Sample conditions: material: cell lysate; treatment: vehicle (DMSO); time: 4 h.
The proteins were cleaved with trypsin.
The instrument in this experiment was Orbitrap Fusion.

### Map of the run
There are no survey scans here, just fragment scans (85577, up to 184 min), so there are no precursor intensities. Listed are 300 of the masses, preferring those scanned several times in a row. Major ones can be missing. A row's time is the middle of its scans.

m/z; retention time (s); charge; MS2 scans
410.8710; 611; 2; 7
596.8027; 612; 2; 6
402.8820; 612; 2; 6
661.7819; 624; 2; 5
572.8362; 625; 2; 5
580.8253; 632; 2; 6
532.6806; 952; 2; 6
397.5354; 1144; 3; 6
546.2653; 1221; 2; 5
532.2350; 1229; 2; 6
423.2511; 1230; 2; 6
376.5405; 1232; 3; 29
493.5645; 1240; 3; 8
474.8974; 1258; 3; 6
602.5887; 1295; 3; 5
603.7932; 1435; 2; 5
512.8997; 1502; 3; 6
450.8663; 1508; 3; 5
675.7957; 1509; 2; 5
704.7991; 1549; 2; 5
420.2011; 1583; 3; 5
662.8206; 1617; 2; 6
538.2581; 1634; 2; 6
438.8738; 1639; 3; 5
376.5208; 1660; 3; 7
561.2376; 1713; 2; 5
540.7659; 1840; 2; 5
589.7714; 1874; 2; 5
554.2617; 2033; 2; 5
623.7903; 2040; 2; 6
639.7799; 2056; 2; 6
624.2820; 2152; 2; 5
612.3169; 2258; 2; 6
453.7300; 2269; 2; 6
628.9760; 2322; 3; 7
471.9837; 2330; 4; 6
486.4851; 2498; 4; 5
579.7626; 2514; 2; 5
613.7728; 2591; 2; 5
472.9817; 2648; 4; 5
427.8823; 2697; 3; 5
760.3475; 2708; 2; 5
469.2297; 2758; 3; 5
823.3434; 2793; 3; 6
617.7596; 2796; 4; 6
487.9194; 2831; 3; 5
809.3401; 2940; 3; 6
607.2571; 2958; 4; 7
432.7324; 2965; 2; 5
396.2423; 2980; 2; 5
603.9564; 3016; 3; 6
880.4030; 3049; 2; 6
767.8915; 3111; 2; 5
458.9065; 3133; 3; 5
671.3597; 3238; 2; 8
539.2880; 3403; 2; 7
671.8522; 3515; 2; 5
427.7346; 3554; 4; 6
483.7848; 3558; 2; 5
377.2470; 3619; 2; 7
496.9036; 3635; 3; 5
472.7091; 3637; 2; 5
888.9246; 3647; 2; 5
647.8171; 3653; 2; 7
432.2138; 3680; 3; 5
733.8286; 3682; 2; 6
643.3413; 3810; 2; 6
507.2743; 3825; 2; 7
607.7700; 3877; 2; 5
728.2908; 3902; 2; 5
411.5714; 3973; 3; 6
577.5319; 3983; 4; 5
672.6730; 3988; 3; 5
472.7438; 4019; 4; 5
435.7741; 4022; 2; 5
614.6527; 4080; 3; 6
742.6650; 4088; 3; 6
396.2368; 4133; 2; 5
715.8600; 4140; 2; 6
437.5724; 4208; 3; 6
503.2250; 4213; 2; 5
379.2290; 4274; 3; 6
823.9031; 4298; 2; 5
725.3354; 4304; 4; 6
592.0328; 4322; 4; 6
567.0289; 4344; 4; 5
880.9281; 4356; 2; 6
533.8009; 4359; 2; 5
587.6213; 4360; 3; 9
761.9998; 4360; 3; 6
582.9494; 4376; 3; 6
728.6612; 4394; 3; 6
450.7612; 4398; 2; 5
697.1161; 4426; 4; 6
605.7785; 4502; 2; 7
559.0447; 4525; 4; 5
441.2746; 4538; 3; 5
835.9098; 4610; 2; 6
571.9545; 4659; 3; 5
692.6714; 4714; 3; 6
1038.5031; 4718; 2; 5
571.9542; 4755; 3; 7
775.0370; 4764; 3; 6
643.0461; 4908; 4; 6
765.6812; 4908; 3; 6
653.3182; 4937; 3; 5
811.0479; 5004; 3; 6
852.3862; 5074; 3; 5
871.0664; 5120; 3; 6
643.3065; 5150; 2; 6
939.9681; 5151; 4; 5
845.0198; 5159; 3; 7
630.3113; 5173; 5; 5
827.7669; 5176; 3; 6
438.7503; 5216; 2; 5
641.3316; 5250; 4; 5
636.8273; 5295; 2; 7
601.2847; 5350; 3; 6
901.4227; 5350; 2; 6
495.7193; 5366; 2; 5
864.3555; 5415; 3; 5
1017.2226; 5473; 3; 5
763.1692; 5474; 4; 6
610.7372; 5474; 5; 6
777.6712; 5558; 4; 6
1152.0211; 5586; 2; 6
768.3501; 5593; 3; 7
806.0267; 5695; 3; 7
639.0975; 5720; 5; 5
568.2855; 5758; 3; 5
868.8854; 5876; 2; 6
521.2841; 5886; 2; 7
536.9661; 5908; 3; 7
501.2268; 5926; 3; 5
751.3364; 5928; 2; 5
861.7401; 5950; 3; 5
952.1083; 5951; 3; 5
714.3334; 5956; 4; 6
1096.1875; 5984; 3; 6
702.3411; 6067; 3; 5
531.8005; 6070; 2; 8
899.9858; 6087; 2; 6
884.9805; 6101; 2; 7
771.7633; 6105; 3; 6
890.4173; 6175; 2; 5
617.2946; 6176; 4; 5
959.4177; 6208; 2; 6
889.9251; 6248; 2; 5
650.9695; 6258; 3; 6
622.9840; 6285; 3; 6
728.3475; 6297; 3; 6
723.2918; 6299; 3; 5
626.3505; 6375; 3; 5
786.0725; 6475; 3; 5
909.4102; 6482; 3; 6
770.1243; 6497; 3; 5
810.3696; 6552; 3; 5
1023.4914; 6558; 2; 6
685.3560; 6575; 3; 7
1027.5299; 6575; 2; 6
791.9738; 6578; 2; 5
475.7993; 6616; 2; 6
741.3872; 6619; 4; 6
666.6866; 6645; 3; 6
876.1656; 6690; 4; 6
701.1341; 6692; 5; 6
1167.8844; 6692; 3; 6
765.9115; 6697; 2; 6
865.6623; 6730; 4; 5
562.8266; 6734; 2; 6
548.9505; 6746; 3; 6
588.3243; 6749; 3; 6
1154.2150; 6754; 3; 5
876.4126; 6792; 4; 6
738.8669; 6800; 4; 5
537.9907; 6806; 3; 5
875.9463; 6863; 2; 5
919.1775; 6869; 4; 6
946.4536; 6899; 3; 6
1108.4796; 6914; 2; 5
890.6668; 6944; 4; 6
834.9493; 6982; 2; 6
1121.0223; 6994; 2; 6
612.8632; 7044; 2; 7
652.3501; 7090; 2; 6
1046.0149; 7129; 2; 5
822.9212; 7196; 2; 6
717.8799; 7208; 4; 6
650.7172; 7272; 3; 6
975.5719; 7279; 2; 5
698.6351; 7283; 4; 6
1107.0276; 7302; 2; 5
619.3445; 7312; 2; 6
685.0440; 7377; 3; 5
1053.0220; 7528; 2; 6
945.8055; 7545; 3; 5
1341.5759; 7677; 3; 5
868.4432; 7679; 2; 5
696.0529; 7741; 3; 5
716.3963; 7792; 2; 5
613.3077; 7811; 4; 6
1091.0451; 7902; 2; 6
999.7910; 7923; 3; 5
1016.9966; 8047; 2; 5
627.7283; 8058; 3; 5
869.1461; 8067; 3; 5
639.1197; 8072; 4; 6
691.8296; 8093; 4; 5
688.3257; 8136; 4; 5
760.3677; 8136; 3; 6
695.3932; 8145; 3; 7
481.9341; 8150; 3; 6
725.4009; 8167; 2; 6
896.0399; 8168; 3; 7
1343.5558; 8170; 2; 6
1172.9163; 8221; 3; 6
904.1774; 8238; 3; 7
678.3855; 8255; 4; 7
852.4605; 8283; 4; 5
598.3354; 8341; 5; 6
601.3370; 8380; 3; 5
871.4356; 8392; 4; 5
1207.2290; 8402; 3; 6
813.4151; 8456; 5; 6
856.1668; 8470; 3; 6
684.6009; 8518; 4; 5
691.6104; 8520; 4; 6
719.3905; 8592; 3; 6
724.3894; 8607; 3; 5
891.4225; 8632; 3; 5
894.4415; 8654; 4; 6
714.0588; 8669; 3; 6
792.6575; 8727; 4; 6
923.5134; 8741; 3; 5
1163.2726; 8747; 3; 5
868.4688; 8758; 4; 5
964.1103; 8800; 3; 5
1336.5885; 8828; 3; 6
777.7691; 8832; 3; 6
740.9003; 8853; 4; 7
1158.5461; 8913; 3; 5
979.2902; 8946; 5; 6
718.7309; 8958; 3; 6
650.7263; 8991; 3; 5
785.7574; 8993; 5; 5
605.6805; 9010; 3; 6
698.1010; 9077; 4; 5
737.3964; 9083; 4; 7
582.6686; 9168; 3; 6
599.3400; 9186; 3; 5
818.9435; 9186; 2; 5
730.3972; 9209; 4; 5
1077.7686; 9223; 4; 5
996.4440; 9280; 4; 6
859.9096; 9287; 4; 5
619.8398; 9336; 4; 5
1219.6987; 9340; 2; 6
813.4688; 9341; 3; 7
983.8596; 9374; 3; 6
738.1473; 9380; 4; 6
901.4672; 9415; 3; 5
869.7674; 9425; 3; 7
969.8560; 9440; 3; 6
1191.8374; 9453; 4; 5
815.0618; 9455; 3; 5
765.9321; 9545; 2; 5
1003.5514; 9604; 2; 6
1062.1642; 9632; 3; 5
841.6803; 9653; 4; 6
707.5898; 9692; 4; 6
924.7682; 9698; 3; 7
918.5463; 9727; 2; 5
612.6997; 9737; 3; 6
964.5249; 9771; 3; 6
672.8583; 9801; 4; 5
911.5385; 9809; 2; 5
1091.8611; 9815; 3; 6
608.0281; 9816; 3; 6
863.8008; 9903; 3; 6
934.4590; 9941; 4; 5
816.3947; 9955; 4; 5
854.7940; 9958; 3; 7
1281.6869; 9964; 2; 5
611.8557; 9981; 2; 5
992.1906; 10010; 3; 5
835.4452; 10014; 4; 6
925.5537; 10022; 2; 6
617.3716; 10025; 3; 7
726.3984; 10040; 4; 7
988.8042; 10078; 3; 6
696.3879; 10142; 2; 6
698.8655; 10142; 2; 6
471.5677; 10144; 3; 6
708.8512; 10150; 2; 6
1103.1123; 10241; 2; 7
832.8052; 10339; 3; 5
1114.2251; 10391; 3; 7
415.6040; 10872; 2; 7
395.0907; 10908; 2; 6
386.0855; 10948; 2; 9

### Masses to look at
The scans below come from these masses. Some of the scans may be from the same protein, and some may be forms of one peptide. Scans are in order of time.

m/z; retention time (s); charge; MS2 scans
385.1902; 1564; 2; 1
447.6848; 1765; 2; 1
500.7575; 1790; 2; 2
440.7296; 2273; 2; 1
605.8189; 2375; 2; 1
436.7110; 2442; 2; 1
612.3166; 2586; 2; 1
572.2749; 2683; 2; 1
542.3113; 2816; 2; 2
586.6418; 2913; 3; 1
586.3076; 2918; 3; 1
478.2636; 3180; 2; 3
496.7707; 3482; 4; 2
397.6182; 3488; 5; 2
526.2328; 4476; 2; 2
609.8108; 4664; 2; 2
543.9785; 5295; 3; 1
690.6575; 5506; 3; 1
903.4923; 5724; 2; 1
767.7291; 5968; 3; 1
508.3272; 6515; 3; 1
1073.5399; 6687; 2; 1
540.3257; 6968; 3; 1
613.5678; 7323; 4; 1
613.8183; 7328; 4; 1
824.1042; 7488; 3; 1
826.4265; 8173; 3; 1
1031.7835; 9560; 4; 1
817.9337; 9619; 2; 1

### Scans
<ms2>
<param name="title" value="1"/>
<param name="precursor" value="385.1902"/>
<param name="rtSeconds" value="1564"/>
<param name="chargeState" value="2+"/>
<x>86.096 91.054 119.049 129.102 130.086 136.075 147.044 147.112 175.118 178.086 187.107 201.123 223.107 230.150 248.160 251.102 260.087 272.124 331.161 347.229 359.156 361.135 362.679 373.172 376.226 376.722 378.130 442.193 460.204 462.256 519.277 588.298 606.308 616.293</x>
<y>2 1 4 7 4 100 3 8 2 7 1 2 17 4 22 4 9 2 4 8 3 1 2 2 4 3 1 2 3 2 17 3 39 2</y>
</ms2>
What each peak is: 136.075 -> imm. Y, 606.308 -> y6, 248.160 -> y2, 223.107 -> a2, 519.277 -> y5, 260.087 -> SGD internal, 347.229 -> y3, 147.112 -> y1, 129.102 -> y1-H2O, 230.150 -> y2-H2O, 251.102 -> b2, 130.086 -> y1-NH3, 359.156 -> SGDV internal, 588.298 -> y6-H2O, 462.256 -> y4, 373.172 -> GDVT internal, 272.124 -> GDV internal, 201.123 -> VT internal
Leading candidate: YSGDVTK
Assignment confidence: 0.99
Protein: Inosine-5'-monophosphate dehydrogenase (guaB, A0ABV1DFS7, Enterocloster hominis)

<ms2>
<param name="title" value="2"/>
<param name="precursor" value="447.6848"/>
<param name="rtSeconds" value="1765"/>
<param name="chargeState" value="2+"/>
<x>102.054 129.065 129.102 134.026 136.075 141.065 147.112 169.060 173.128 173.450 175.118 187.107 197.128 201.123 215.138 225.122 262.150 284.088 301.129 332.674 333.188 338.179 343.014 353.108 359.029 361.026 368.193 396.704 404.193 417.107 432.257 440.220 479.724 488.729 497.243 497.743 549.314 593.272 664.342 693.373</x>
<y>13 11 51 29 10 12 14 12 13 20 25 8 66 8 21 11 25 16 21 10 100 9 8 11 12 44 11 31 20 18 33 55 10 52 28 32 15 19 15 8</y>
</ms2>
What each peak is: 333.188 -> y3, 432.257 -> y4, 262.150 -> y2, 175.118 -> y1, 593.272 -> y5, 284.088 -> b3-H2O, 102.054 -> a1, 169.060 -> b2-H2O
Leading candidate: EGDC[+58.0055]VASR
Assignment confidence: 0.90
Protein: AAA domain-containing protein (GPL26_02430, A0AA41FB43, Enterocloster citroniae)

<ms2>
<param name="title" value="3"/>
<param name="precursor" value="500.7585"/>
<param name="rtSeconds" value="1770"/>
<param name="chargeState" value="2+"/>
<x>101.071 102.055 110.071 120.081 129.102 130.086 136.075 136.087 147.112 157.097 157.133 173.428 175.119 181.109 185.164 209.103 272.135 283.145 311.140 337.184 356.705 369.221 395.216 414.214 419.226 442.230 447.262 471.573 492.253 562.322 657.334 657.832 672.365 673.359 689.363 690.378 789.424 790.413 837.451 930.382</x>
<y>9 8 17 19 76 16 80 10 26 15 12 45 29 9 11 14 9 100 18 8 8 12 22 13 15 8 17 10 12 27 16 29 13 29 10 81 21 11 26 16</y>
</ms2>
What each peak is: 283.145 -> a2, 690.378 -> y6, 136.075 -> imm. Y, 129.102 -> y1-H2O, 673.359 -> y6-NH3, 562.322 -> y5, 147.112 -> y1, 837.451 -> y7, 120.081 -> imm. F, 311.140 -> b2, 130.086 -> y1-NH3, 419.226 -> y7²⁺, 672.365 -> y6-H2O, 492.253 -> prec-NH3²⁺, 101.071 -> imm. Q, 337.184 -> y6-NH3²⁺
Leading candidate: YFQTDAKK
Assignment confidence: 0.98
Protein: Inosine-5'-monophosphate dehydrogenase (guaB, A0ABV1DFS7, Enterocloster hominis)

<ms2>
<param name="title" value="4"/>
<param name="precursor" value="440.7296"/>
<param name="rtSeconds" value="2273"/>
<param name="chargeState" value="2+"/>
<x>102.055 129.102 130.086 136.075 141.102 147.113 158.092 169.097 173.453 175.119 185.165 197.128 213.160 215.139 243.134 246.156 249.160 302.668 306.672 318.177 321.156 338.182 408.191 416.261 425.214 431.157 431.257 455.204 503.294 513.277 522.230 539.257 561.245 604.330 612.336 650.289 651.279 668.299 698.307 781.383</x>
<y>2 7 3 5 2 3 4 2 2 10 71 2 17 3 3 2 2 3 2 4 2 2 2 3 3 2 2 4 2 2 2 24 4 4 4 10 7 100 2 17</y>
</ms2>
What each peak is: 668.299 -> y5, 185.165 -> a2, 539.257 -> y4, 781.383 -> y6, 213.160 -> b2, 175.119 -> y1, 650.289 -> y5-H2O, 651.279 -> y5-NH3, 136.075 -> imm. Y, 158.092 -> y1-NH3, 425.214 -> y3, 215.139 -> IE-CO internal, 243.134 -> IE internal, 338.182 -> y2, 321.156 -> y2-NH3, 522.230 -> y4-NH3, 408.191 -> y3-NH3, 102.055 -> imm. E
Leading candidate: VIENSYR
Assignment confidence: 0.99
Protein: AAA domain-containing protein (GPL26_02430, A0AA41FB43, Enterocloster citroniae)

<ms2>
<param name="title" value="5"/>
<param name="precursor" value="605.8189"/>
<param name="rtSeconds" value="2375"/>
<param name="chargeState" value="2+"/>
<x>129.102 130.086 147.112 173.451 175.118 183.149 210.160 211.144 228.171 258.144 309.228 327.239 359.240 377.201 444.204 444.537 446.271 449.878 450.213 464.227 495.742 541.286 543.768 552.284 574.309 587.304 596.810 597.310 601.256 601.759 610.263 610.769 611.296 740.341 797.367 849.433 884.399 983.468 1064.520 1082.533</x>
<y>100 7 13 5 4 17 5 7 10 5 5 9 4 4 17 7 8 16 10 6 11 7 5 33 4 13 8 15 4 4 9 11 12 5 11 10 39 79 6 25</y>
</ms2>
What each peak is: 129.102 -> y1-H2O, 983.468 -> y9, 884.399 -> y8, 1082.533 -> y10, 597.310 -> prec-NH3²⁺, 147.112 -> y1, 611.296 -> y5, 797.367 -> y7, 228.171 -> b2, 327.239 -> b3, 596.810 -> prec-H2O²⁺, 130.086 -> y1-NH3, 211.144 -> b2-NH3, 464.227 -> y4, 1064.520 -> b10, 210.160 -> b2-H2O, 309.228 -> b3-H2O, 740.341 -> y6, 258.144 -> y2-H2O, 377.201 -> y3
Leading candidate: KVVSGEFSTEK
Assignment confidence: 0.99
Protein: Ribosomal protein L7Ae (CLOSTASPAR_03905, C0D3R4, [Clostridium] asparagiforme)

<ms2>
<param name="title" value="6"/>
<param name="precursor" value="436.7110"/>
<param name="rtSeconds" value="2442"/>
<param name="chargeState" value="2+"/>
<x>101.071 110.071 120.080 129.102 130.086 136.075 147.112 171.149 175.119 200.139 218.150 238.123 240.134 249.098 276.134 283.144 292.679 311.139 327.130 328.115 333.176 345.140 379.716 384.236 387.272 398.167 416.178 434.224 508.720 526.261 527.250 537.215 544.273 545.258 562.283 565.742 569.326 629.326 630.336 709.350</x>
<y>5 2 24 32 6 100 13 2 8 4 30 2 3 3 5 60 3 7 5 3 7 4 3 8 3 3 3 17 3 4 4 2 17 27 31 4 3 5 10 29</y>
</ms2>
Against scan 3, this peptide measures about 128.10 Da lighter. Recurring here: that scan's b2 and y1. Moved by the same mass: that scan's y5 to 434.224 (y4 here), y6 to 562.283 (y5 here), y7 to 709.350 (y6 here).
What each peak is: 136.075 -> imm. Y, 283.144 -> a2, 129.102 -> y1-H2O, 562.283 -> y5, 218.150 -> y2, 709.350 -> y6, 545.258 -> y5-NH3, 120.080 -> imm. F, 544.273 -> y5-H2O, 434.224 -> y4, 147.112 -> y1, 333.176 -> y3, 311.139 -> b2, 130.086 -> y1-NH3, 101.071 -> imm. Q, 276.134 -> FQ internal, 327.130 -> QTD-H2O internal, 345.140 -> QTD internal, 200.139 -> y2-H2O, 416.178 -> QTDA internal
Leading candidate: YFQTDAK
Assignment confidence: 0.99
Protein: Inosine-5'-monophosphate dehydrogenase (guaB, A0ABV1DFS7, Enterocloster hominis)

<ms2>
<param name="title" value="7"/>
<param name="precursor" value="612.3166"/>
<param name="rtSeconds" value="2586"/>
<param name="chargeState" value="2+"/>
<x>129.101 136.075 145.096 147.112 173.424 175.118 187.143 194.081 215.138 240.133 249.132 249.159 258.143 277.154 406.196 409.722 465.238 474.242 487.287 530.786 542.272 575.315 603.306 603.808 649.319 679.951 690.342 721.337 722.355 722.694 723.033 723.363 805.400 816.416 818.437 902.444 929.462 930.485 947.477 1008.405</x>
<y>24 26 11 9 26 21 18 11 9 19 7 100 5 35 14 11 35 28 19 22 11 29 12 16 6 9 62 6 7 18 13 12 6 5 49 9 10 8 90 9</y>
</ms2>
What each peak is: 249.159 -> a2, 947.477 -> y8, 690.342 -> y6, 818.437 -> y7, 465.238 -> y8-H2O²⁺, 277.154 -> b2, 575.315 -> y5, 474.242 -> y8²⁺, 136.075 -> imm. Y, 530.786 -> y9²⁺, 175.118 -> y1, 240.133 -> EK-H2O internal, 603.808 -> prec-NH3²⁺, 406.196 -> b3, 603.306 -> prec-H2O²⁺, 409.722 -> y7²⁺, 929.462 -> y8-H2O, 649.319 -> b5, 258.143 -> EK internal
Leading candidate: YIEKDSALER
Assignment confidence: 0.99
Protein: AAA domain-containing protein (GPL26_02430, A0AA41FB43, Enterocloster citroniae)

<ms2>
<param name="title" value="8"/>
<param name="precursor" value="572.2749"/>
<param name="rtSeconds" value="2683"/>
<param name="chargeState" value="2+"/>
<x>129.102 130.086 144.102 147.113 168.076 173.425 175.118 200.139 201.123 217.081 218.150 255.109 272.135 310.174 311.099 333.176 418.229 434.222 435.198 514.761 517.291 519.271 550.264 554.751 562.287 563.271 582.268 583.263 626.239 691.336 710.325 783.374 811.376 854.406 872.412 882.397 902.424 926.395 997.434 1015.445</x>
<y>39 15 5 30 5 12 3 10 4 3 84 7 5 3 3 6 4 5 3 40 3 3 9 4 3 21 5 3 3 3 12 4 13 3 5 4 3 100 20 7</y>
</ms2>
Against scan 6, this peptide measures about 271.13 Da heavier. The peaks in common include scan 6's y1, y2, y3, y4 and y5. Moved by the same mass: scan 6's b2 to 582.268 (b4 here).
What each peak is: 926.395 -> b7, 218.150 -> y2, 514.761 -> y8²⁺, 129.102 -> y1-H2O, 147.113 -> y1, 563.271 -> prec-H2O²⁺, 997.434 -> b8, 130.086 -> y1-NH3, 811.376 -> b6, 710.325 -> b5, 200.139 -> y2-H2O, 255.109 -> b2-NH3, 333.176 -> y3, 434.222 -> y4, 582.268 -> b4, 872.412 -> y7, 272.135 -> b2, 201.123 -> y2-NH3, 783.374 -> a6, 691.336 -> y6-H2O, 217.081 -> TD internal, 562.287 -> y5, 854.406 -> y7-H2O, 435.198 -> b3
Leading candidate: DRYFQTDAK
Assignment confidence: 0.99
Protein: Inosine-5'-monophosphate dehydrogenase (guaB, A0ABV1DFS7, Enterocloster hominis)

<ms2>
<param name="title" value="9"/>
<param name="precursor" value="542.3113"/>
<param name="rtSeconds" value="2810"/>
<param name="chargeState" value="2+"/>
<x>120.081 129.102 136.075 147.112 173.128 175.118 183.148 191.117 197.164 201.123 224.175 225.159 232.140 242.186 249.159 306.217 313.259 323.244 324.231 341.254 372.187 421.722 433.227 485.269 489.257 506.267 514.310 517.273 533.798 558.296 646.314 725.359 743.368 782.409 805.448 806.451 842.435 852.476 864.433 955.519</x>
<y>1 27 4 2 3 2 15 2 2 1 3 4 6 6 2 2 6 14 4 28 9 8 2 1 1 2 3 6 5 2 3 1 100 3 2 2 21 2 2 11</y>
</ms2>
What each peak is: 743.368 -> y7, 341.254 -> b3, 842.435 -> y8, 323.244 -> b3-H2O, 955.519 -> y9, 372.187 -> y7²⁺, 421.722 -> y8²⁺, 232.140 -> y2, 517.273 -> y5, 242.186 -> b2, 313.259 -> a3, 533.798 -> prec-NH3²⁺, 225.159 -> b2-NH3, 324.231 -> b3-NH3, 224.175 -> b2-H2O, 646.314 -> y6, 852.476 -> b8, 175.118 -> y1, 725.359 -> y7-H2O
Leading candidate: KLVPEGVEGR
Assignment confidence: 0.99
Protein: Inosine-5'-monophosphate dehydrogenase (guaB, A0ABV1DFS7, Enterocloster hominis)

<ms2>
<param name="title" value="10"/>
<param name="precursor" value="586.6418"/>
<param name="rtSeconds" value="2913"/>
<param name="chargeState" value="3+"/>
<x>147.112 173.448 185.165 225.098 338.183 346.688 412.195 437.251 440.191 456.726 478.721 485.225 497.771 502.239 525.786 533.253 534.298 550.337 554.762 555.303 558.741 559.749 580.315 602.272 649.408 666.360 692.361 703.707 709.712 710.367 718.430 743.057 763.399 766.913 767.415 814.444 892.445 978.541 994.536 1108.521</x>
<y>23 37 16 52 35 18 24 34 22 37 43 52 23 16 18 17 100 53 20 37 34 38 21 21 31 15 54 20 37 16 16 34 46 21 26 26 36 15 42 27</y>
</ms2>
What each peak is: 692.361 -> y6, 550.337 -> b5, 225.098 -> b2, 763.399 -> y7, 994.536 -> b9, 892.445 -> y8, 338.183 -> b3, 437.251 -> b4, 649.408 -> b6, 1108.521 -> y10, 767.415 -> y14²⁺ isotope, 147.112 -> y1, 497.771 -> b9²⁺, 580.315 -> prec-H2O³⁺, 766.913 -> y14²⁺, 554.762 -> y10²⁺, 346.688 -> y6²⁺, 502.239 -> y9-H2O²⁺, 710.367 -> y13²⁺, 718.430 -> b7-H2O
Leading candidate: SHLVIVSEEASDNTKK with an M+1 precursor
Assignment confidence: 0.99
Protein: Ribosomal protein L7Ae (CLOSTASPAR_03905, C0D3R4, [Clostridium] asparagiforme)

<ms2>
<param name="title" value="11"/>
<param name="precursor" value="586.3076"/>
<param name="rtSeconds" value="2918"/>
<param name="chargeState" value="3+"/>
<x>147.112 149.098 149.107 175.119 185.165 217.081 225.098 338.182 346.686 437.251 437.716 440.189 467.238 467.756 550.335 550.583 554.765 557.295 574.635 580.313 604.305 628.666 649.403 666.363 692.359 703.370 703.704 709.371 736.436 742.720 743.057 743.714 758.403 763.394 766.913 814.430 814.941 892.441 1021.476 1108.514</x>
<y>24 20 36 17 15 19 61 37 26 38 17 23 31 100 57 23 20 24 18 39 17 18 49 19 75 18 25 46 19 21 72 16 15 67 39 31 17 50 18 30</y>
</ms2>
What each peak is: 692.359 -> y6, 763.394 -> y7, 225.098 -> b2, 550.335 -> b5, 892.441 -> y8, 649.403 -> b6, 766.913 -> y14²⁺, 437.251 -> b4, 338.182 -> b3, 1108.514 -> y10, 346.686 -> y6²⁺, 147.112 -> y1, 557.295 -> y15³⁺, 554.765 -> y10²⁺, 736.436 -> b7, 217.081 -> SE internal, 1021.476 -> y9, 437.716 -> y8-H2O²⁺, 758.403 -> y14-NH3²⁺
Leading candidate: SHLVIVSEEASDNTKK
Assignment confidence: 0.99
Protein: Ribosomal protein L7Ae (CLOSTASPAR_03905, C0D3R4, [Clostridium] asparagiforme)

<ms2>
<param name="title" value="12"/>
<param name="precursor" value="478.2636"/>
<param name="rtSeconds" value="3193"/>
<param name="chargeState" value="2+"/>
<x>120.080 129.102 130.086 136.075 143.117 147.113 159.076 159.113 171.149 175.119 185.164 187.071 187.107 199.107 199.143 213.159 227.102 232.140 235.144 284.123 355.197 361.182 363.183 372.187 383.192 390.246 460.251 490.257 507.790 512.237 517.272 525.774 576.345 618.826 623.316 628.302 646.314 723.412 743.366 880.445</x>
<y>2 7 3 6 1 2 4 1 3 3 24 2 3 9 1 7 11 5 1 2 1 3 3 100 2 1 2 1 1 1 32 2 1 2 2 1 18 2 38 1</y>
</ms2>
Compared with scan 9, the neutral mass is about 128.10 Da lighter. Recurring here: scan 9's y1, y2, y5, y6, y7 and y7²⁺. Moved by the same mass: scan 9's b3 to 213.159 (b2 here).
What each peak is: 372.187 -> y7²⁺, 743.366 -> y7, 517.272 -> y5, 185.164 -> a2, 646.314 -> y6, 227.102 -> PE internal, 199.107 -> PE-CO internal, 213.159 -> b2, 232.140 -> y2, 159.076 -> EG-CO internal, 175.119 -> y1, 361.182 -> y3, 363.183 -> y7-H2O²⁺, 284.123 -> PEG internal, 460.251 -> y4, 187.071 -> EG internal, 383.192 -> VPEG internal, 628.302 -> y6-H2O, 512.237 -> PEGVE internal
Leading candidate: LVPEGVEGR
Assignment confidence: 0.99
Protein: Inosine-5'-monophosphate dehydrogenase (guaB, A0ABV1DFS7, Enterocloster hominis)

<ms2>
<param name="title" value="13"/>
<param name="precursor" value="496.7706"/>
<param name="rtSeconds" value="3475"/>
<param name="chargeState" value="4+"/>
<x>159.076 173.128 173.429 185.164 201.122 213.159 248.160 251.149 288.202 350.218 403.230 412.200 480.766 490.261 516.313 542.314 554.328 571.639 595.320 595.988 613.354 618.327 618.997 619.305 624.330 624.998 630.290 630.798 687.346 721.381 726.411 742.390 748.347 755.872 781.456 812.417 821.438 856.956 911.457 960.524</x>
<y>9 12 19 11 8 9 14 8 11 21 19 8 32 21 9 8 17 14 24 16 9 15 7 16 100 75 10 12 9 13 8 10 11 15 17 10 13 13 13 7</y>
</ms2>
What each peak is: 624.330 -> y17³⁺, 480.766 -> y8²⁺, 595.320 -> y16³⁺, 571.639 -> y15³⁺, 248.160 -> y2, 721.381 -> y12²⁺, 821.438 -> y14²⁺, 856.956 -> y15²⁺, 173.128 -> a2, 812.417 -> b15²⁺, 159.076 -> SA internal, 687.346 -> b13²⁺, 726.411 -> y6, 201.122 -> b2, 251.149 -> IH internal, 960.524 -> y8
Leading candidate: ISAASLKESHPHDIHITK
Assignment confidence: 0.99
Protein: Inosine-5'-monophosphate dehydrogenase (guaB, A0ABV1DFS7, Enterocloster hominis)

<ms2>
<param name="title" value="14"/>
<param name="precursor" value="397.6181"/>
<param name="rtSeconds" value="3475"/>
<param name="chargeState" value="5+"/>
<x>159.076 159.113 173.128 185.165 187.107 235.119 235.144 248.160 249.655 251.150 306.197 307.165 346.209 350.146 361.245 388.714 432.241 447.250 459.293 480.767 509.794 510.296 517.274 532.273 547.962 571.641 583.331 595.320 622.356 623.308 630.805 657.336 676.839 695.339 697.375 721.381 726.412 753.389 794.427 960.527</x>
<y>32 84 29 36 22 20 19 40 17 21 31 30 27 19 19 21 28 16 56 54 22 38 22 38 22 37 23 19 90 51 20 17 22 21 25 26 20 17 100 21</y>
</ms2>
The same neutral mass as scan 13, at another charge and at about the same time. Recurring here: scan 13's y2, y6, y8, y8²⁺, y12²⁺, y15³⁺ and y16³⁺.
What each peak is: 480.767 -> y8²⁺, 248.160 -> y2, 571.641 -> y15³⁺, 306.197 -> y5²⁺, 173.128 -> a2, 432.241 -> y7²⁺, 721.381 -> y12²⁺, 547.962 -> y14³⁺, 960.527 -> y8, 726.412 -> y6, 350.146 -> PHD internal, 361.245 -> y3, 595.320 -> y16³⁺, 657.336 -> y11²⁺, 249.655 -> y4²⁺
Leading candidate: ISAASLKESHPHDIHITK
Assignment confidence: 0.99
Protein: Inosine-5'-monophosphate dehydrogenase (guaB, A0ABV1DFS7, Enterocloster hominis)

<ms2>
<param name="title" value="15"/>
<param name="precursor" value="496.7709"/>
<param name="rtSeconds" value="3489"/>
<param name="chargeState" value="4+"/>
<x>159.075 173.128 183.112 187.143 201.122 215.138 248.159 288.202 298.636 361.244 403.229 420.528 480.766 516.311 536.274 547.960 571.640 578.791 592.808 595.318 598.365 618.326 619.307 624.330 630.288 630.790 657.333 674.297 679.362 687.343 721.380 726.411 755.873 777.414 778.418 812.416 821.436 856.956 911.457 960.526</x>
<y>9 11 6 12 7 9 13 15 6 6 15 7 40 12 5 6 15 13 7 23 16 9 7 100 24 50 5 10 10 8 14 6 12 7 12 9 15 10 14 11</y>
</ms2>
Same neutral mass as scan 14, at another charge and at about the same time. Recurring here: scan 14's y6, y8, y8²⁺, y11²⁺, y12²⁺, y14³⁺, y15³⁺ and y16³⁺.
What each peak is: 624.330 -> y17³⁺, 480.766 -> y8²⁺, 595.318 -> y16³⁺, 571.640 -> y15³⁺, 821.436 -> y14²⁺, 721.380 -> y12²⁺, 248.159 -> y2, 187.143 -> IT-CO internal, 960.526 -> y8, 173.128 -> a2, 856.956 -> y15²⁺, 812.416 -> b15²⁺, 159.075 -> SA internal, 215.138 -> IT internal, 687.343 -> b13²⁺, 592.808 -> y10²⁺, 201.122 -> b2, 726.411 -> y6, 547.960 -> y14³⁺, 183.112 -> b2-H2O, 361.244 -> y3, 657.333 -> y11²⁺
Leading candidate: ISAASLKESHPHDIHITK
Assignment confidence: 0.99
Protein: Inosine-5'-monophosphate dehydrogenase (guaB, A0ABV1DFS7, Enterocloster hominis)

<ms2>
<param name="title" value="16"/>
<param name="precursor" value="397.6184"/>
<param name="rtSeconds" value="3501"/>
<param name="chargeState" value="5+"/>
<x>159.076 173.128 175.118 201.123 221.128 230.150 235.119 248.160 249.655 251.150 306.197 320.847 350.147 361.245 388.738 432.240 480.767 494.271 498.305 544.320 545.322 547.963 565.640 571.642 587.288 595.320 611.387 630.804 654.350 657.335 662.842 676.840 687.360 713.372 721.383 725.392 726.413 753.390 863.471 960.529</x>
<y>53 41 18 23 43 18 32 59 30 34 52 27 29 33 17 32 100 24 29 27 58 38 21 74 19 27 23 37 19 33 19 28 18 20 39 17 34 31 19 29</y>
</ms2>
The same neutral mass as scan 15, at another charge and at about the same time. Shared peaks include that scan's y6, y8, y8²⁺, y11²⁺, y12²⁺, y14³⁺, y15³⁺ and y16³⁺.
What each peak is: 480.767 -> y8²⁺, 571.642 -> y15³⁺, 248.160 -> y2, 159.076 -> SA internal, 306.197 -> y5²⁺, 173.128 -> a2, 721.383 -> y12²⁺, 547.963 -> y14³⁺, 726.413 -> y6, 251.150 -> IH internal, 361.245 -> y3, 657.335 -> y11²⁺, 235.119 -> HP internal, 432.240 -> y7²⁺, 249.655 -> y4²⁺, 498.305 -> y4, 960.529 -> y8, 350.147 -> PHD internal, 595.320 -> y16³⁺, 320.847 -> y8³⁺, 201.123 -> b2, 611.387 -> y5, 713.372 -> PHDIHI internal, 863.471 -> y7, 230.150 -> y2-H2O
Leading candidate: ISAASLKESHPHDIHITK
Assignment confidence: 0.99
Protein: Inosine-5'-monophosphate dehydrogenase (guaB, A0ABV1DFS7, Enterocloster hominis)

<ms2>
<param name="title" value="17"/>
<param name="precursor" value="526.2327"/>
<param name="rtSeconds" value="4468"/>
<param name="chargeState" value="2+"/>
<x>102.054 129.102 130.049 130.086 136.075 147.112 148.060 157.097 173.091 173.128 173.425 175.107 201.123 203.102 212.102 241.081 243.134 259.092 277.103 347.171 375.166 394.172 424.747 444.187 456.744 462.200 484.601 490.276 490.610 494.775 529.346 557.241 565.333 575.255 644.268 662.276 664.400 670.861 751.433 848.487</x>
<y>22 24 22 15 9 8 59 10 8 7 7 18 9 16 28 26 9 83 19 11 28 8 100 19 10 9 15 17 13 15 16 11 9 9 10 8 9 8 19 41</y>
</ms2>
What each peak is: 259.092 -> y2-H2O, 148.060 -> y1, 375.166 -> PNY internal, 102.054 -> a1, 130.049 -> y1-H2O, 277.103 -> y2, 557.241 -> b5-H2O, 644.268 -> b6-H2O, 462.200 -> PNYS internal, 575.255 -> b5, 136.075 -> imm. Y, 173.091 -> a2, 662.276 -> b6, 394.172 -> b4-H2O
Leading candidate: EAPNYSIEE
Assignment confidence: 0.99
Protein: Inosine-5'-monophosphate dehydrogenase (guaB, A0ABV1DFS7, Enterocloster hominis)

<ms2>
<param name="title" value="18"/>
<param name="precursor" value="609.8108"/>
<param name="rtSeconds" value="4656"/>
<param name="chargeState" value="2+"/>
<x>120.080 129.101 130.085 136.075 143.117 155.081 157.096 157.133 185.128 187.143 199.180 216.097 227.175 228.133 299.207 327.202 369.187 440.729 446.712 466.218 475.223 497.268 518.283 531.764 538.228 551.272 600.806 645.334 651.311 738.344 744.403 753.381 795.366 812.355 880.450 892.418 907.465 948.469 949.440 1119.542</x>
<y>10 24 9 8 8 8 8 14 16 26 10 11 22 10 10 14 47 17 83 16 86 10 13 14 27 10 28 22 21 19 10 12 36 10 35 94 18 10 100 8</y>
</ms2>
What each peak is: 949.440 -> y9, 892.418 -> y8, 475.223 -> y9²⁺, 446.712 -> y8²⁺, 795.366 -> y7, 600.806 -> prec-H2O²⁺, 538.228 -> y4, 129.101 -> a2, 651.311 -> y5, 738.344 -> y6, 466.218 -> y9-H2O²⁺, 327.202 -> b4, 531.764 -> y10²⁺, 228.133 -> GIG internal, 551.272 -> y11-H2O²⁺, 299.207 -> a4, 155.081 -> GP internal, 1119.542 -> y11, 157.096 -> b2
Leading candidate: VGIGPGSIC[+58.0055]TTR
Assignment confidence: 0.90
Protein: Inosine-5'-monophosphate dehydrogenase (guaB, A0ABV1DFS7, Enterocloster hominis)

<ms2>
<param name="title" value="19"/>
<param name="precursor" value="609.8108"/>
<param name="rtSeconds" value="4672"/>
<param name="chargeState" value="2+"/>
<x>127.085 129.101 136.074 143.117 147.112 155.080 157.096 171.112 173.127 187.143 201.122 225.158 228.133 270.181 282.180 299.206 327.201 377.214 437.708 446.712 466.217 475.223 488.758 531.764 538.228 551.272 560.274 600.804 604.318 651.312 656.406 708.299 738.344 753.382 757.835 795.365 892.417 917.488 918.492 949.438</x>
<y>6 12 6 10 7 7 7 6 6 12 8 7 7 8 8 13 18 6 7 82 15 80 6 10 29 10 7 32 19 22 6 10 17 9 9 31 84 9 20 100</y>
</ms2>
The same precursor as scan 18 and at about the same time. The peaks in common include that scan's y5, y6, y7, y8, y8²⁺, y9, y9²⁺ and y10²⁺.
What each peak is: 949.438 -> y9, 892.417 -> y8, 446.712 -> y8²⁺, 475.223 -> y9²⁺, 600.804 -> prec-H2O²⁺, 795.365 -> y7, 538.228 -> y4, 651.312 -> y5, 327.201 -> b4, 738.344 -> y6, 466.217 -> y9-H2O²⁺, 299.206 -> a4, 129.101 -> a2, 531.764 -> y10²⁺, 143.117 -> GI-CO internal, 551.272 -> y11-H2O²⁺, 270.181 -> b3, 201.122 -> SI internal, 157.096 -> b2, 228.133 -> GIG internal, 560.274 -> y11²⁺, 155.080 -> GP internal, 437.708 -> y8-H2O²⁺, 377.214 -> y3, 127.085 -> GP-CO internal, 171.112 -> GI internal, 173.127 -> SI-CO internal
Leading candidate: VGIGPGSIC[+58.0055]TTR
Assignment confidence: 0.90
Protein: Inosine-5'-monophosphate dehydrogenase (guaB, A0ABV1DFS7, Enterocloster hominis)

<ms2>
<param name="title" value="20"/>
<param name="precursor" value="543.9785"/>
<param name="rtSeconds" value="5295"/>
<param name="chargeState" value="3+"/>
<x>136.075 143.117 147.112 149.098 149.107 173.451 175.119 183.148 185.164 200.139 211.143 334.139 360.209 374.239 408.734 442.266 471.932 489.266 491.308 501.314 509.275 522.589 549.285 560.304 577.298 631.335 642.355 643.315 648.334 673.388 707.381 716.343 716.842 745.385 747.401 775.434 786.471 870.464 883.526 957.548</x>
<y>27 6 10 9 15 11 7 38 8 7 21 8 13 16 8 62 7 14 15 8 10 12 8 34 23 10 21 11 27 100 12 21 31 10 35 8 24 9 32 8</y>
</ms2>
What each peak is: 673.388 -> y7, 442.266 -> y9²⁺, 183.148 -> PI-CO internal, 747.401 -> b7, 560.304 -> y6, 883.526 -> y9, 136.075 -> imm. Y, 648.334 -> b6, 786.471 -> y8, 211.143 -> PI internal, 374.239 -> y4, 489.266 -> y5, 147.112 -> y1, 957.548 -> b9, 200.139 -> AK internal, 143.117 -> a2
Leading candidate: VAKEYGVPIIADGGIK
Assignment confidence: 0.99
Protein: Inosine-5'-monophosphate dehydrogenase (guaB, A0ABV1DFS7, Enterocloster hominis)

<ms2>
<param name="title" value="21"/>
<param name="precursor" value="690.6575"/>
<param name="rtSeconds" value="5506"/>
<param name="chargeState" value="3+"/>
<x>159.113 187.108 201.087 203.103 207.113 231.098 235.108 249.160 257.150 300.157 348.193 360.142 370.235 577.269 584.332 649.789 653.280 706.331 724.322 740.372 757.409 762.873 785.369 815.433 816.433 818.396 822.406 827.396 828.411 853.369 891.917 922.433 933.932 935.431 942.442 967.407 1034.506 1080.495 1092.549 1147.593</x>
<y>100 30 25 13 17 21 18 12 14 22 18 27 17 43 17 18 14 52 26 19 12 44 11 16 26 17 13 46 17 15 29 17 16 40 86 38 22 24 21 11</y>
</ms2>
What each peak is: 159.113 -> a2, 942.442 -> y16²⁺, 706.331 -> y12²⁺, 827.396 -> y14²⁺, 762.873 -> y13²⁺, 577.269 -> y5, 187.108 -> b2, 891.917 -> y15²⁺, 360.142 -> TEE internal, 231.098 -> TE internal, 649.789 -> y11²⁺, 818.396 -> y14-H2O²⁺, 922.433 -> y8, 933.932 -> y16-NH3²⁺, 203.103 -> TE-CO internal, 785.369 -> y7
Leading candidate: SVTEEILNFDHAHPTC[+58.0055]AK
Assignment confidence: 0.90
Protein: Oleate hydratase (CLOSTASPAR_00020, C0CSS6, [Clostridium] asparagiforme)

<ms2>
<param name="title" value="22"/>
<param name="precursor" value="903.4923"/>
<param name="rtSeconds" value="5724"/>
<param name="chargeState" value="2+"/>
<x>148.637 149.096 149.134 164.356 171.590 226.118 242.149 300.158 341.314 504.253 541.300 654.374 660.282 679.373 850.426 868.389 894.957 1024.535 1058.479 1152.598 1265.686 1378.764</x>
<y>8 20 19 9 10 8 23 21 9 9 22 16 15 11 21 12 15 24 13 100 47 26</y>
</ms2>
What each peak is: 1152.598 -> y10, 1265.686 -> y11, 1378.764 -> y12, 1024.535 -> y8, 242.149 -> LQ internal, 541.300 -> b5, 300.158 -> b3, 654.374 -> b6, 504.253 -> y8-NH3²⁺
Leading candidate: GELQLIGATTINEYRK
Assignment confidence: 0.90
Protein: AAA domain-containing protein (GPL26_02430, A0AA41FB43, Enterocloster citroniae)

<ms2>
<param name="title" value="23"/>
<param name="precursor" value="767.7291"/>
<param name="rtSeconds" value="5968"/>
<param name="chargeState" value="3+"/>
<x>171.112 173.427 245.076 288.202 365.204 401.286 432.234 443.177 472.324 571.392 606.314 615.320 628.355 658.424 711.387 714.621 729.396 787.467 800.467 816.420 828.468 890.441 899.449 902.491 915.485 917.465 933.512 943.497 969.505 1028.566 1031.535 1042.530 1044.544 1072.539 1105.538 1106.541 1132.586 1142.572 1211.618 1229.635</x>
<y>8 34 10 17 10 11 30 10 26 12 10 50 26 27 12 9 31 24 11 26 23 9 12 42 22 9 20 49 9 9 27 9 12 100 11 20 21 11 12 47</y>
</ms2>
What each peak is: 1072.539 -> b9, 615.320 -> y11²⁺, 943.497 -> b8, 1229.635 -> y11, 902.491 -> y8, 729.396 -> b6, 432.234 -> b3, 1031.535 -> y9, 658.424 -> y6, 628.355 -> b5, 472.324 -> y4, 787.467 -> y7, 828.468 -> b7, 1132.586 -> y10, 288.202 -> y2, 711.387 -> b6-H2O, 1211.618 -> y11-H2O, 571.392 -> y5, 1044.544 -> a9, 401.286 -> y3, 365.204 -> b6²⁺, 606.314 -> y11-H2O²⁺, 245.076 -> DE internal, 443.177 -> DEPT internal, 171.112 -> VA internal
Leading candidate: RFQPVTVDEPTEDESVAILR
Assignment confidence: 0.99
Protein: AAA domain-containing protein (GPL26_02430, A0AA41FB43, Enterocloster citroniae)

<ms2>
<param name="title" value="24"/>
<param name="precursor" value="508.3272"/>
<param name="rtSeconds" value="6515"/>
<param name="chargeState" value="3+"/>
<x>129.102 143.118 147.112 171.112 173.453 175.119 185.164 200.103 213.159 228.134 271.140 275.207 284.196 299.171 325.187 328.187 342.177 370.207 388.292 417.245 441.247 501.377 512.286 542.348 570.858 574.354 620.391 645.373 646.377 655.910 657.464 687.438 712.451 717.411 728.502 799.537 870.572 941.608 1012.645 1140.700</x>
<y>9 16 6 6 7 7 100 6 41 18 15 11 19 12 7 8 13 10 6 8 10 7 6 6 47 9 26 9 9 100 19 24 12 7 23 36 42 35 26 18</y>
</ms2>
What each peak is: 185.164 -> a2, 655.910 -> y15²⁺, 570.858 -> y13²⁺, 870.572 -> y9, 213.159 -> b2, 799.537 -> y8, 941.608 -> y10, 1012.645 -> y11, 620.391 -> y14²⁺, 728.502 -> y7, 284.196 -> b3, 657.464 -> y6, 228.134 -> AVG internal, 1140.700 -> y13, 143.118 -> AV-CO internal, 271.140 -> GAAA internal, 712.451 -> y16²⁺, 299.171 -> AVGA internal, 275.207 -> y2, 129.102 -> y1-H2O, 501.377 -> y4, 171.112 -> AV internal, 200.103 -> GAA internal, 542.348 -> y12²⁺, 147.112 -> y1, 388.292 -> y3
Leading candidate: VIAVGAAAAAAGVLLKK
Assignment confidence: 0.99
Protein: Oleate hydratase (CLOSTASPAR_00020, C0CSS6, [Clostridium] asparagiforme)

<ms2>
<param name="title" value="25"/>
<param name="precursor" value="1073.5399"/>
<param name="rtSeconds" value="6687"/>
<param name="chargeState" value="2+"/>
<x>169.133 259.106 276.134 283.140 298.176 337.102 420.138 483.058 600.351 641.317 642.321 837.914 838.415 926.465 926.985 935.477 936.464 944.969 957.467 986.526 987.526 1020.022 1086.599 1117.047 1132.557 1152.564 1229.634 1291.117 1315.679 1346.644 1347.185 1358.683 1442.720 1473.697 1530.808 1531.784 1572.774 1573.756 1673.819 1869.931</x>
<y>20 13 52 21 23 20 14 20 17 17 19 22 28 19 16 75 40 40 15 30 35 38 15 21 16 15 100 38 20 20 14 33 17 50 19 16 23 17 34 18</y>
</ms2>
What each peak is: 1229.634 -> y11, 935.477 -> y17²⁺, 276.134 -> b2, 1473.697 -> y13, 1673.819 -> y15, 1358.683 -> y12, 1572.774 -> y14, 298.176 -> PVT internal, 642.321 -> PVTVDE internal isotope, 926.465 -> y17-H2O²⁺, 1869.931 -> y17, 641.317 -> PVTVDE internal, 259.106 -> b2-NH3
Leading candidate: FQPVTVDEPTEDESVAILR with an M+1 precursor
Assignment confidence: 0.90
Protein: AAA domain-containing protein (GPL26_02430, A0AA41FB43, Enterocloster citroniae)

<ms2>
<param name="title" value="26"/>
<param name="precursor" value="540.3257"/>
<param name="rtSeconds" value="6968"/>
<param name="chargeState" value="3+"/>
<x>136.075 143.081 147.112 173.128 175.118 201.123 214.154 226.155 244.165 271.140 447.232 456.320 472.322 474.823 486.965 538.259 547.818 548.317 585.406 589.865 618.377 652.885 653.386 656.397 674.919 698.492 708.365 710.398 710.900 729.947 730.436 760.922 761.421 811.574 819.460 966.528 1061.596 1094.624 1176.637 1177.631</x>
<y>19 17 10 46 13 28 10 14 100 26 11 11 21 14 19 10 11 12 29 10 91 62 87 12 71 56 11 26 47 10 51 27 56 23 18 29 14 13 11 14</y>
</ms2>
What each peak is: 618.377 -> y11²⁺, 674.919 -> y12²⁺, 698.492 -> y6, 730.436 -> y13-NH3²⁺, 585.406 -> y5, 271.140 -> b3, 811.574 -> y7, 472.322 -> y4, 143.081 -> b2, 474.823 -> y8²⁺, 175.118 -> y1, 729.947 -> y13-H2O²⁺, 589.865 -> y10²⁺
Leading candidate: AAQIGTEHILIAILR
Assignment confidence: 0.99
Protein: AAA domain-containing protein (GPL26_02430, A0AA41FB43, Enterocloster citroniae)
Looks chimeric with: VTDPLKFYAEVIPK/3 at m/z 540.64, with 147.112 -> y1, 201.123 -> b2, 244.165 -> y2, 456.320 -> y4, 656.397 -> y6, 819.460 -> y7, 966.528 -> y8, 1094.624 -> y9

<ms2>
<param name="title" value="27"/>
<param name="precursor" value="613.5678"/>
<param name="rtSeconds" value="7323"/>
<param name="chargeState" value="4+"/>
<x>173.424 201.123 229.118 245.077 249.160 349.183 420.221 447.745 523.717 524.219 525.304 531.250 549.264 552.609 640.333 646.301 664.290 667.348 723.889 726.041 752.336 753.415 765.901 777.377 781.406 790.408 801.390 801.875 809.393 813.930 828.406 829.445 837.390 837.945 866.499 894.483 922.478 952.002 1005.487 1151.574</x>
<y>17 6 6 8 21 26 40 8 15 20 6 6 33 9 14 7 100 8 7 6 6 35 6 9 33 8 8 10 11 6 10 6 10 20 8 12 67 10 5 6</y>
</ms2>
What each peak is: 664.290 -> y6, 922.478 -> b7, 420.221 -> y4, 549.264 -> y5, 781.406 -> b13²⁺, 349.183 -> y3, 249.160 -> a2, 837.945 -> b14²⁺, 640.333 -> PDKAID internal, 894.483 -> b15²⁺, 809.393 -> b6, 952.002 -> b16²⁺, 777.377 -> y7, 667.348 -> b11²⁺, 245.077 -> DE internal, 723.889 -> b12²⁺, 531.250 -> y5-H2O, 201.123 -> ID-CO internal, 525.304 -> PDKAI internal, 229.118 -> ID internal, 1005.487 -> y9
Leading candidate: YINDRFLPDKAIDLIDEASSR
Assignment confidence: 0.99
Protein: AAA domain-containing protein (GPL26_02430, A0AA41FB43, Enterocloster citroniae)

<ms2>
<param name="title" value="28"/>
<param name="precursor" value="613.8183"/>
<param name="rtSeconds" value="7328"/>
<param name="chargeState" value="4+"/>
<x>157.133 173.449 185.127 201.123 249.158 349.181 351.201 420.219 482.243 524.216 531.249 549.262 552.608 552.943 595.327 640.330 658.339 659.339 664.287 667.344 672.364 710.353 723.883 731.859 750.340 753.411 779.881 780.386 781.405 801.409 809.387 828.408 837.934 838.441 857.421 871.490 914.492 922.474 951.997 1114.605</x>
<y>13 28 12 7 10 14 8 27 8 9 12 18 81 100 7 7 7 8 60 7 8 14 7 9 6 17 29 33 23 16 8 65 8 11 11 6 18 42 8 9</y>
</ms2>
What each peak is: 664.287 -> y6, 922.474 -> b7, 420.219 -> y4, 781.405 -> b13²⁺, 549.262 -> y5, 349.181 -> y3, 531.249 -> y5-H2O, 838.441 -> b14²⁺ isotope, 249.158 -> a2, 809.387 -> b6, 837.934 -> b14²⁺, 951.997 -> b16²⁺, 723.883 -> b12²⁺, 658.339 -> b11-H2O²⁺, 667.344 -> b11²⁺, 640.330 -> PDKAID internal
Leading candidate: YINDRFLPDKAIDLIDEASSR with an M+1 precursor
Assignment confidence: 0.99
Protein: AAA domain-containing protein (GPL26_02430, A0AA41FB43, Enterocloster citroniae)

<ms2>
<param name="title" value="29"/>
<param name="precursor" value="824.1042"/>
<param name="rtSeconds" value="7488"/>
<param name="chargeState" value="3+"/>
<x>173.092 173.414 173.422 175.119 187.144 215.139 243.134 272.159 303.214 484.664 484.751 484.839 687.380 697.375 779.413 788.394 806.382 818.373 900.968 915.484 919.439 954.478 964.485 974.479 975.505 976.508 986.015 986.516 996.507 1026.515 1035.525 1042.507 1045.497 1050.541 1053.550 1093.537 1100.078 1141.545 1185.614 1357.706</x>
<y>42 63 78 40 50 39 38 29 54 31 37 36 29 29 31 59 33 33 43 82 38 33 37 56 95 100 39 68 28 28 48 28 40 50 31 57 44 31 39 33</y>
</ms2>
What each peak is: 915.484 -> y8, 986.516 -> y19²⁺ isotope, 303.214 -> y2, 1050.541 -> y20²⁺, 1100.078 -> y21²⁺, 900.968 -> y17²⁺, 173.092 -> b2, 175.119 -> y1, 986.015 -> y19²⁺, 1185.614 -> y11, 1357.706 -> y13, 272.159 -> b3
Leading candidate: TAVVEGLAQMITAGNVPDTIADKR
Assignment confidence: 0.90
Protein: a variant or close relative of AAA domain-containing protein (GPL26_02430, A0AA41FB43, Enterocloster citroniae)

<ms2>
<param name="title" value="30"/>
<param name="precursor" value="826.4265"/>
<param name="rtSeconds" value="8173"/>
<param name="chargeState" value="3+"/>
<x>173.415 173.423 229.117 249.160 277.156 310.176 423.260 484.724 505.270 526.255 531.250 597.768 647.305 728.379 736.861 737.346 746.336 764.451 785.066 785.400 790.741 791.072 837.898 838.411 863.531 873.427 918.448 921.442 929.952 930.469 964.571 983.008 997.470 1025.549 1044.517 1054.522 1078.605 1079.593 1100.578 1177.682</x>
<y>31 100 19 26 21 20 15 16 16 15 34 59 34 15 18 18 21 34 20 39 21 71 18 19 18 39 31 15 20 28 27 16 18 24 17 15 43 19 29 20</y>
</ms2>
What each peak is: 873.427 -> y18²⁺, 1100.578 -> y11, 249.160 -> a2, 277.156 -> b2, 929.952 -> y19²⁺, 736.861 -> y15²⁺, 837.898 -> y17²⁺, 505.270 -> b4, 921.442 -> y19-NH3²⁺
Leading candidate: LYIDLLAAMGEDAPAVKDDISGAK with an M+1 precursor
Assignment confidence: 0.90
Protein: AAA domain-containing protein (GPL26_02430, A0AA41FB43, Enterocloster citroniae)

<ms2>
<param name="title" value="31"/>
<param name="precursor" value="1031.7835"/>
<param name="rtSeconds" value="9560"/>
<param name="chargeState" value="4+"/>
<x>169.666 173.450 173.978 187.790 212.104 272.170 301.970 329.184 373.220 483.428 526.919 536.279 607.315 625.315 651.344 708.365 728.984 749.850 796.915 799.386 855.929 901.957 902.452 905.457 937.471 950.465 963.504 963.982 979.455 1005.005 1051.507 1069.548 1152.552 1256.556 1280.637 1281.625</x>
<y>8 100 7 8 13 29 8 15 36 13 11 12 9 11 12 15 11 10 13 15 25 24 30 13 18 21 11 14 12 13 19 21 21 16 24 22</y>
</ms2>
What each peak is: 373.220 -> y3, 902.452 -> y16²⁺ isotope, 272.170 -> y2, 855.929 -> b15²⁺, 1280.637 -> y11, 901.957 -> y16²⁺, 1069.548 -> b19²⁺, 1152.552 -> y10, 950.465 -> y8, 1051.507 -> y9, 937.471 -> y17²⁺, 1256.556 -> b11, 799.386 -> b14²⁺, 708.365 -> y6, 905.457 -> b16²⁺, 212.104 -> PN internal, 536.279 -> y4, 651.344 -> PNPTIQ internal, 607.315 -> y5
Leading candidate: VLEDNGVEEDRVIELVSQLIAPNPTIQTTNQTAYTPR
Assignment confidence: 0.90
Protein: AAA domain-containing protein (GPL26_02430, A0AA41FB43, Enterocloster citroniae)

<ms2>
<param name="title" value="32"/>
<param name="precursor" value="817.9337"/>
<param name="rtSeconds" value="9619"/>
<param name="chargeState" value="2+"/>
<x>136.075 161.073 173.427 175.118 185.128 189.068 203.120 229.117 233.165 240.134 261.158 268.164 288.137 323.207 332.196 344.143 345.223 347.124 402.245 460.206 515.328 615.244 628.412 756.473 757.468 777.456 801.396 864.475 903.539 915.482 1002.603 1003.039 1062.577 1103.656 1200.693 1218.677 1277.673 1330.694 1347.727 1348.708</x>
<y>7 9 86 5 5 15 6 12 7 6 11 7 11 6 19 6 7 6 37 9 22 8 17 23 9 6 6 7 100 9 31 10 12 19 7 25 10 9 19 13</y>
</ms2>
What each peak is: 903.539 -> y8, 402.245 -> y4, 1002.603 -> y9, 1218.677 -> y11, 756.473 -> y7, 515.328 -> y5, 1347.727 -> y12, 1103.656 -> y10, 628.412 -> y6, 189.068 -> b2, 229.117 -> VE internal, 288.137 -> b3, 161.073 -> a2, 1330.694 -> y12-NH3, 615.244 -> b6-H2O, 345.223 -> y3, 344.143 -> VED internal, 175.118 -> y1
Leading candidate: GMVEDTVFQLLGGLR
Assignment confidence: 0.99
Protein: Inosine-5'-monophosphate dehydrogenase (guaB, A0ABV1DFS7, Enterocloster hominis)

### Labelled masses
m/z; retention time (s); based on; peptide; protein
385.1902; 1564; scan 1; YSGDVTK; guaB
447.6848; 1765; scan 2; EGDC[+58.0055]VASR; AAA domain-containing protein (A0AA41FB43)
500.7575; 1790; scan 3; YFQTDAKK; guaB
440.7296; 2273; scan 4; VIENSYR; AAA domain-containing protein (A0AA41FB43)
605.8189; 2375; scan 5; KVVSGEFSTEK; Ribosomal protein L7Ae (C0D3R4)
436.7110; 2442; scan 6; YFQTDAK; guaB
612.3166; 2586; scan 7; YIEKDSALER; AAA domain-containing protein (A0AA41FB43)
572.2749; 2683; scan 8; DRYFQTDAK; guaB
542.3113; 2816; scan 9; KLVPEGVEGR; guaB
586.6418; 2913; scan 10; SHLVIVSEEASDNTKK with an M+1 precursor; Ribosomal protein L7Ae (C0D3R4)
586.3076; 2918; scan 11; SHLVIVSEEASDNTKK; Ribosomal protein L7Ae (C0D3R4)
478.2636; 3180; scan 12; LVPEGVEGR; guaB
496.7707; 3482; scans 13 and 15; ISAASLKESHPHDIHITK; guaB
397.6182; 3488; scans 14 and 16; ISAASLKESHPHDIHITK; guaB
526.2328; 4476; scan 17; EAPNYSIEE; guaB
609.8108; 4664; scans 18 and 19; VGIGPGSIC[+58.0055]TTR; guaB
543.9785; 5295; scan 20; VAKEYGVPIIADGGIK; guaB
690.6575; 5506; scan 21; SVTEEILNFDHAHPTC[+58.0055]AK; Oleate hydratase (C0CSS6)
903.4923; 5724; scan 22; GELQLIGATTINEYRK; AAA domain-containing protein (A0AA41FB43)
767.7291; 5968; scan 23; RFQPVTVDEPTEDESVAILR; AAA domain-containing protein (A0AA41FB43)
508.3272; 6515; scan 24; VIAVGAAAAAAGVLLKK; Oleate hydratase (C0CSS6)
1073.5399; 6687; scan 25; FQPVTVDEPTEDESVAILR with an M+1 precursor; AAA domain-containing protein (A0AA41FB43)
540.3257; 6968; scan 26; AAQIGTEHILIAILR; AAA domain-containing protein (A0AA41FB43)
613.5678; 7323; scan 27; YINDRFLPDKAIDLIDEASSR; AAA domain-containing protein (A0AA41FB43)
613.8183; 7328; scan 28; YINDRFLPDKAIDLIDEASSR with an M+1 precursor; AAA domain-containing protein (A0AA41FB43)
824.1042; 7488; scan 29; TAVVEGLAQMITAGNVPDTIADKR; a variant or close relative of AAA domain-containing protein (A0AA41FB43)
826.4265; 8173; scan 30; LYIDLLAAMGEDAPAVKDDISGAK with an M+1 precursor; AAA domain-containing protein (A0AA41FB43)
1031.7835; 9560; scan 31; VLEDNGVEEDRVIELVSQLIAPNPTIQTTNQTAYTPR; AAA domain-containing protein (A0AA41FB43)
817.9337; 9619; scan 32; GMVEDTVFQLLGGLR; guaB

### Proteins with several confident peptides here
- Scans 1, 3, 6, 8, 9, 12, 13, 14, 15, 16, 17, 18, 19, 20 and 32: 11 peptides of Inosine-5'-monophosphate dehydrogenase (guaB, A0ABV1DFS7, Enterocloster hominis). These scans cover residues 295-306, 325-347, 398-416, 421-435 and 458-484 of its 484 residues.
- Scans 2, 4, 7, 22, 23, 25, 26, 27, 28, 29, 30 and 31: 11 peptides of AAA domain-containing protein (GPL26_02430, A0AA41FB43, Enterocloster citroniae) or of its close relatives.
- Scans 5, 10 and 11: 2 peptides of Ribosomal protein L7Ae (CLOSTASPAR_03905, C0D3R4, [Clostridium] asparagiforme). These scans cover residues 19-29 and 36-51 of its 111 residues.
- Scans 21 and 24: 2 peptides of Oleate hydratase (CLOSTASPAR_00020, C0CSS6, [Clostridium] asparagiforme). These scans cover residues 8-24 and 137-154 of its 586 residues.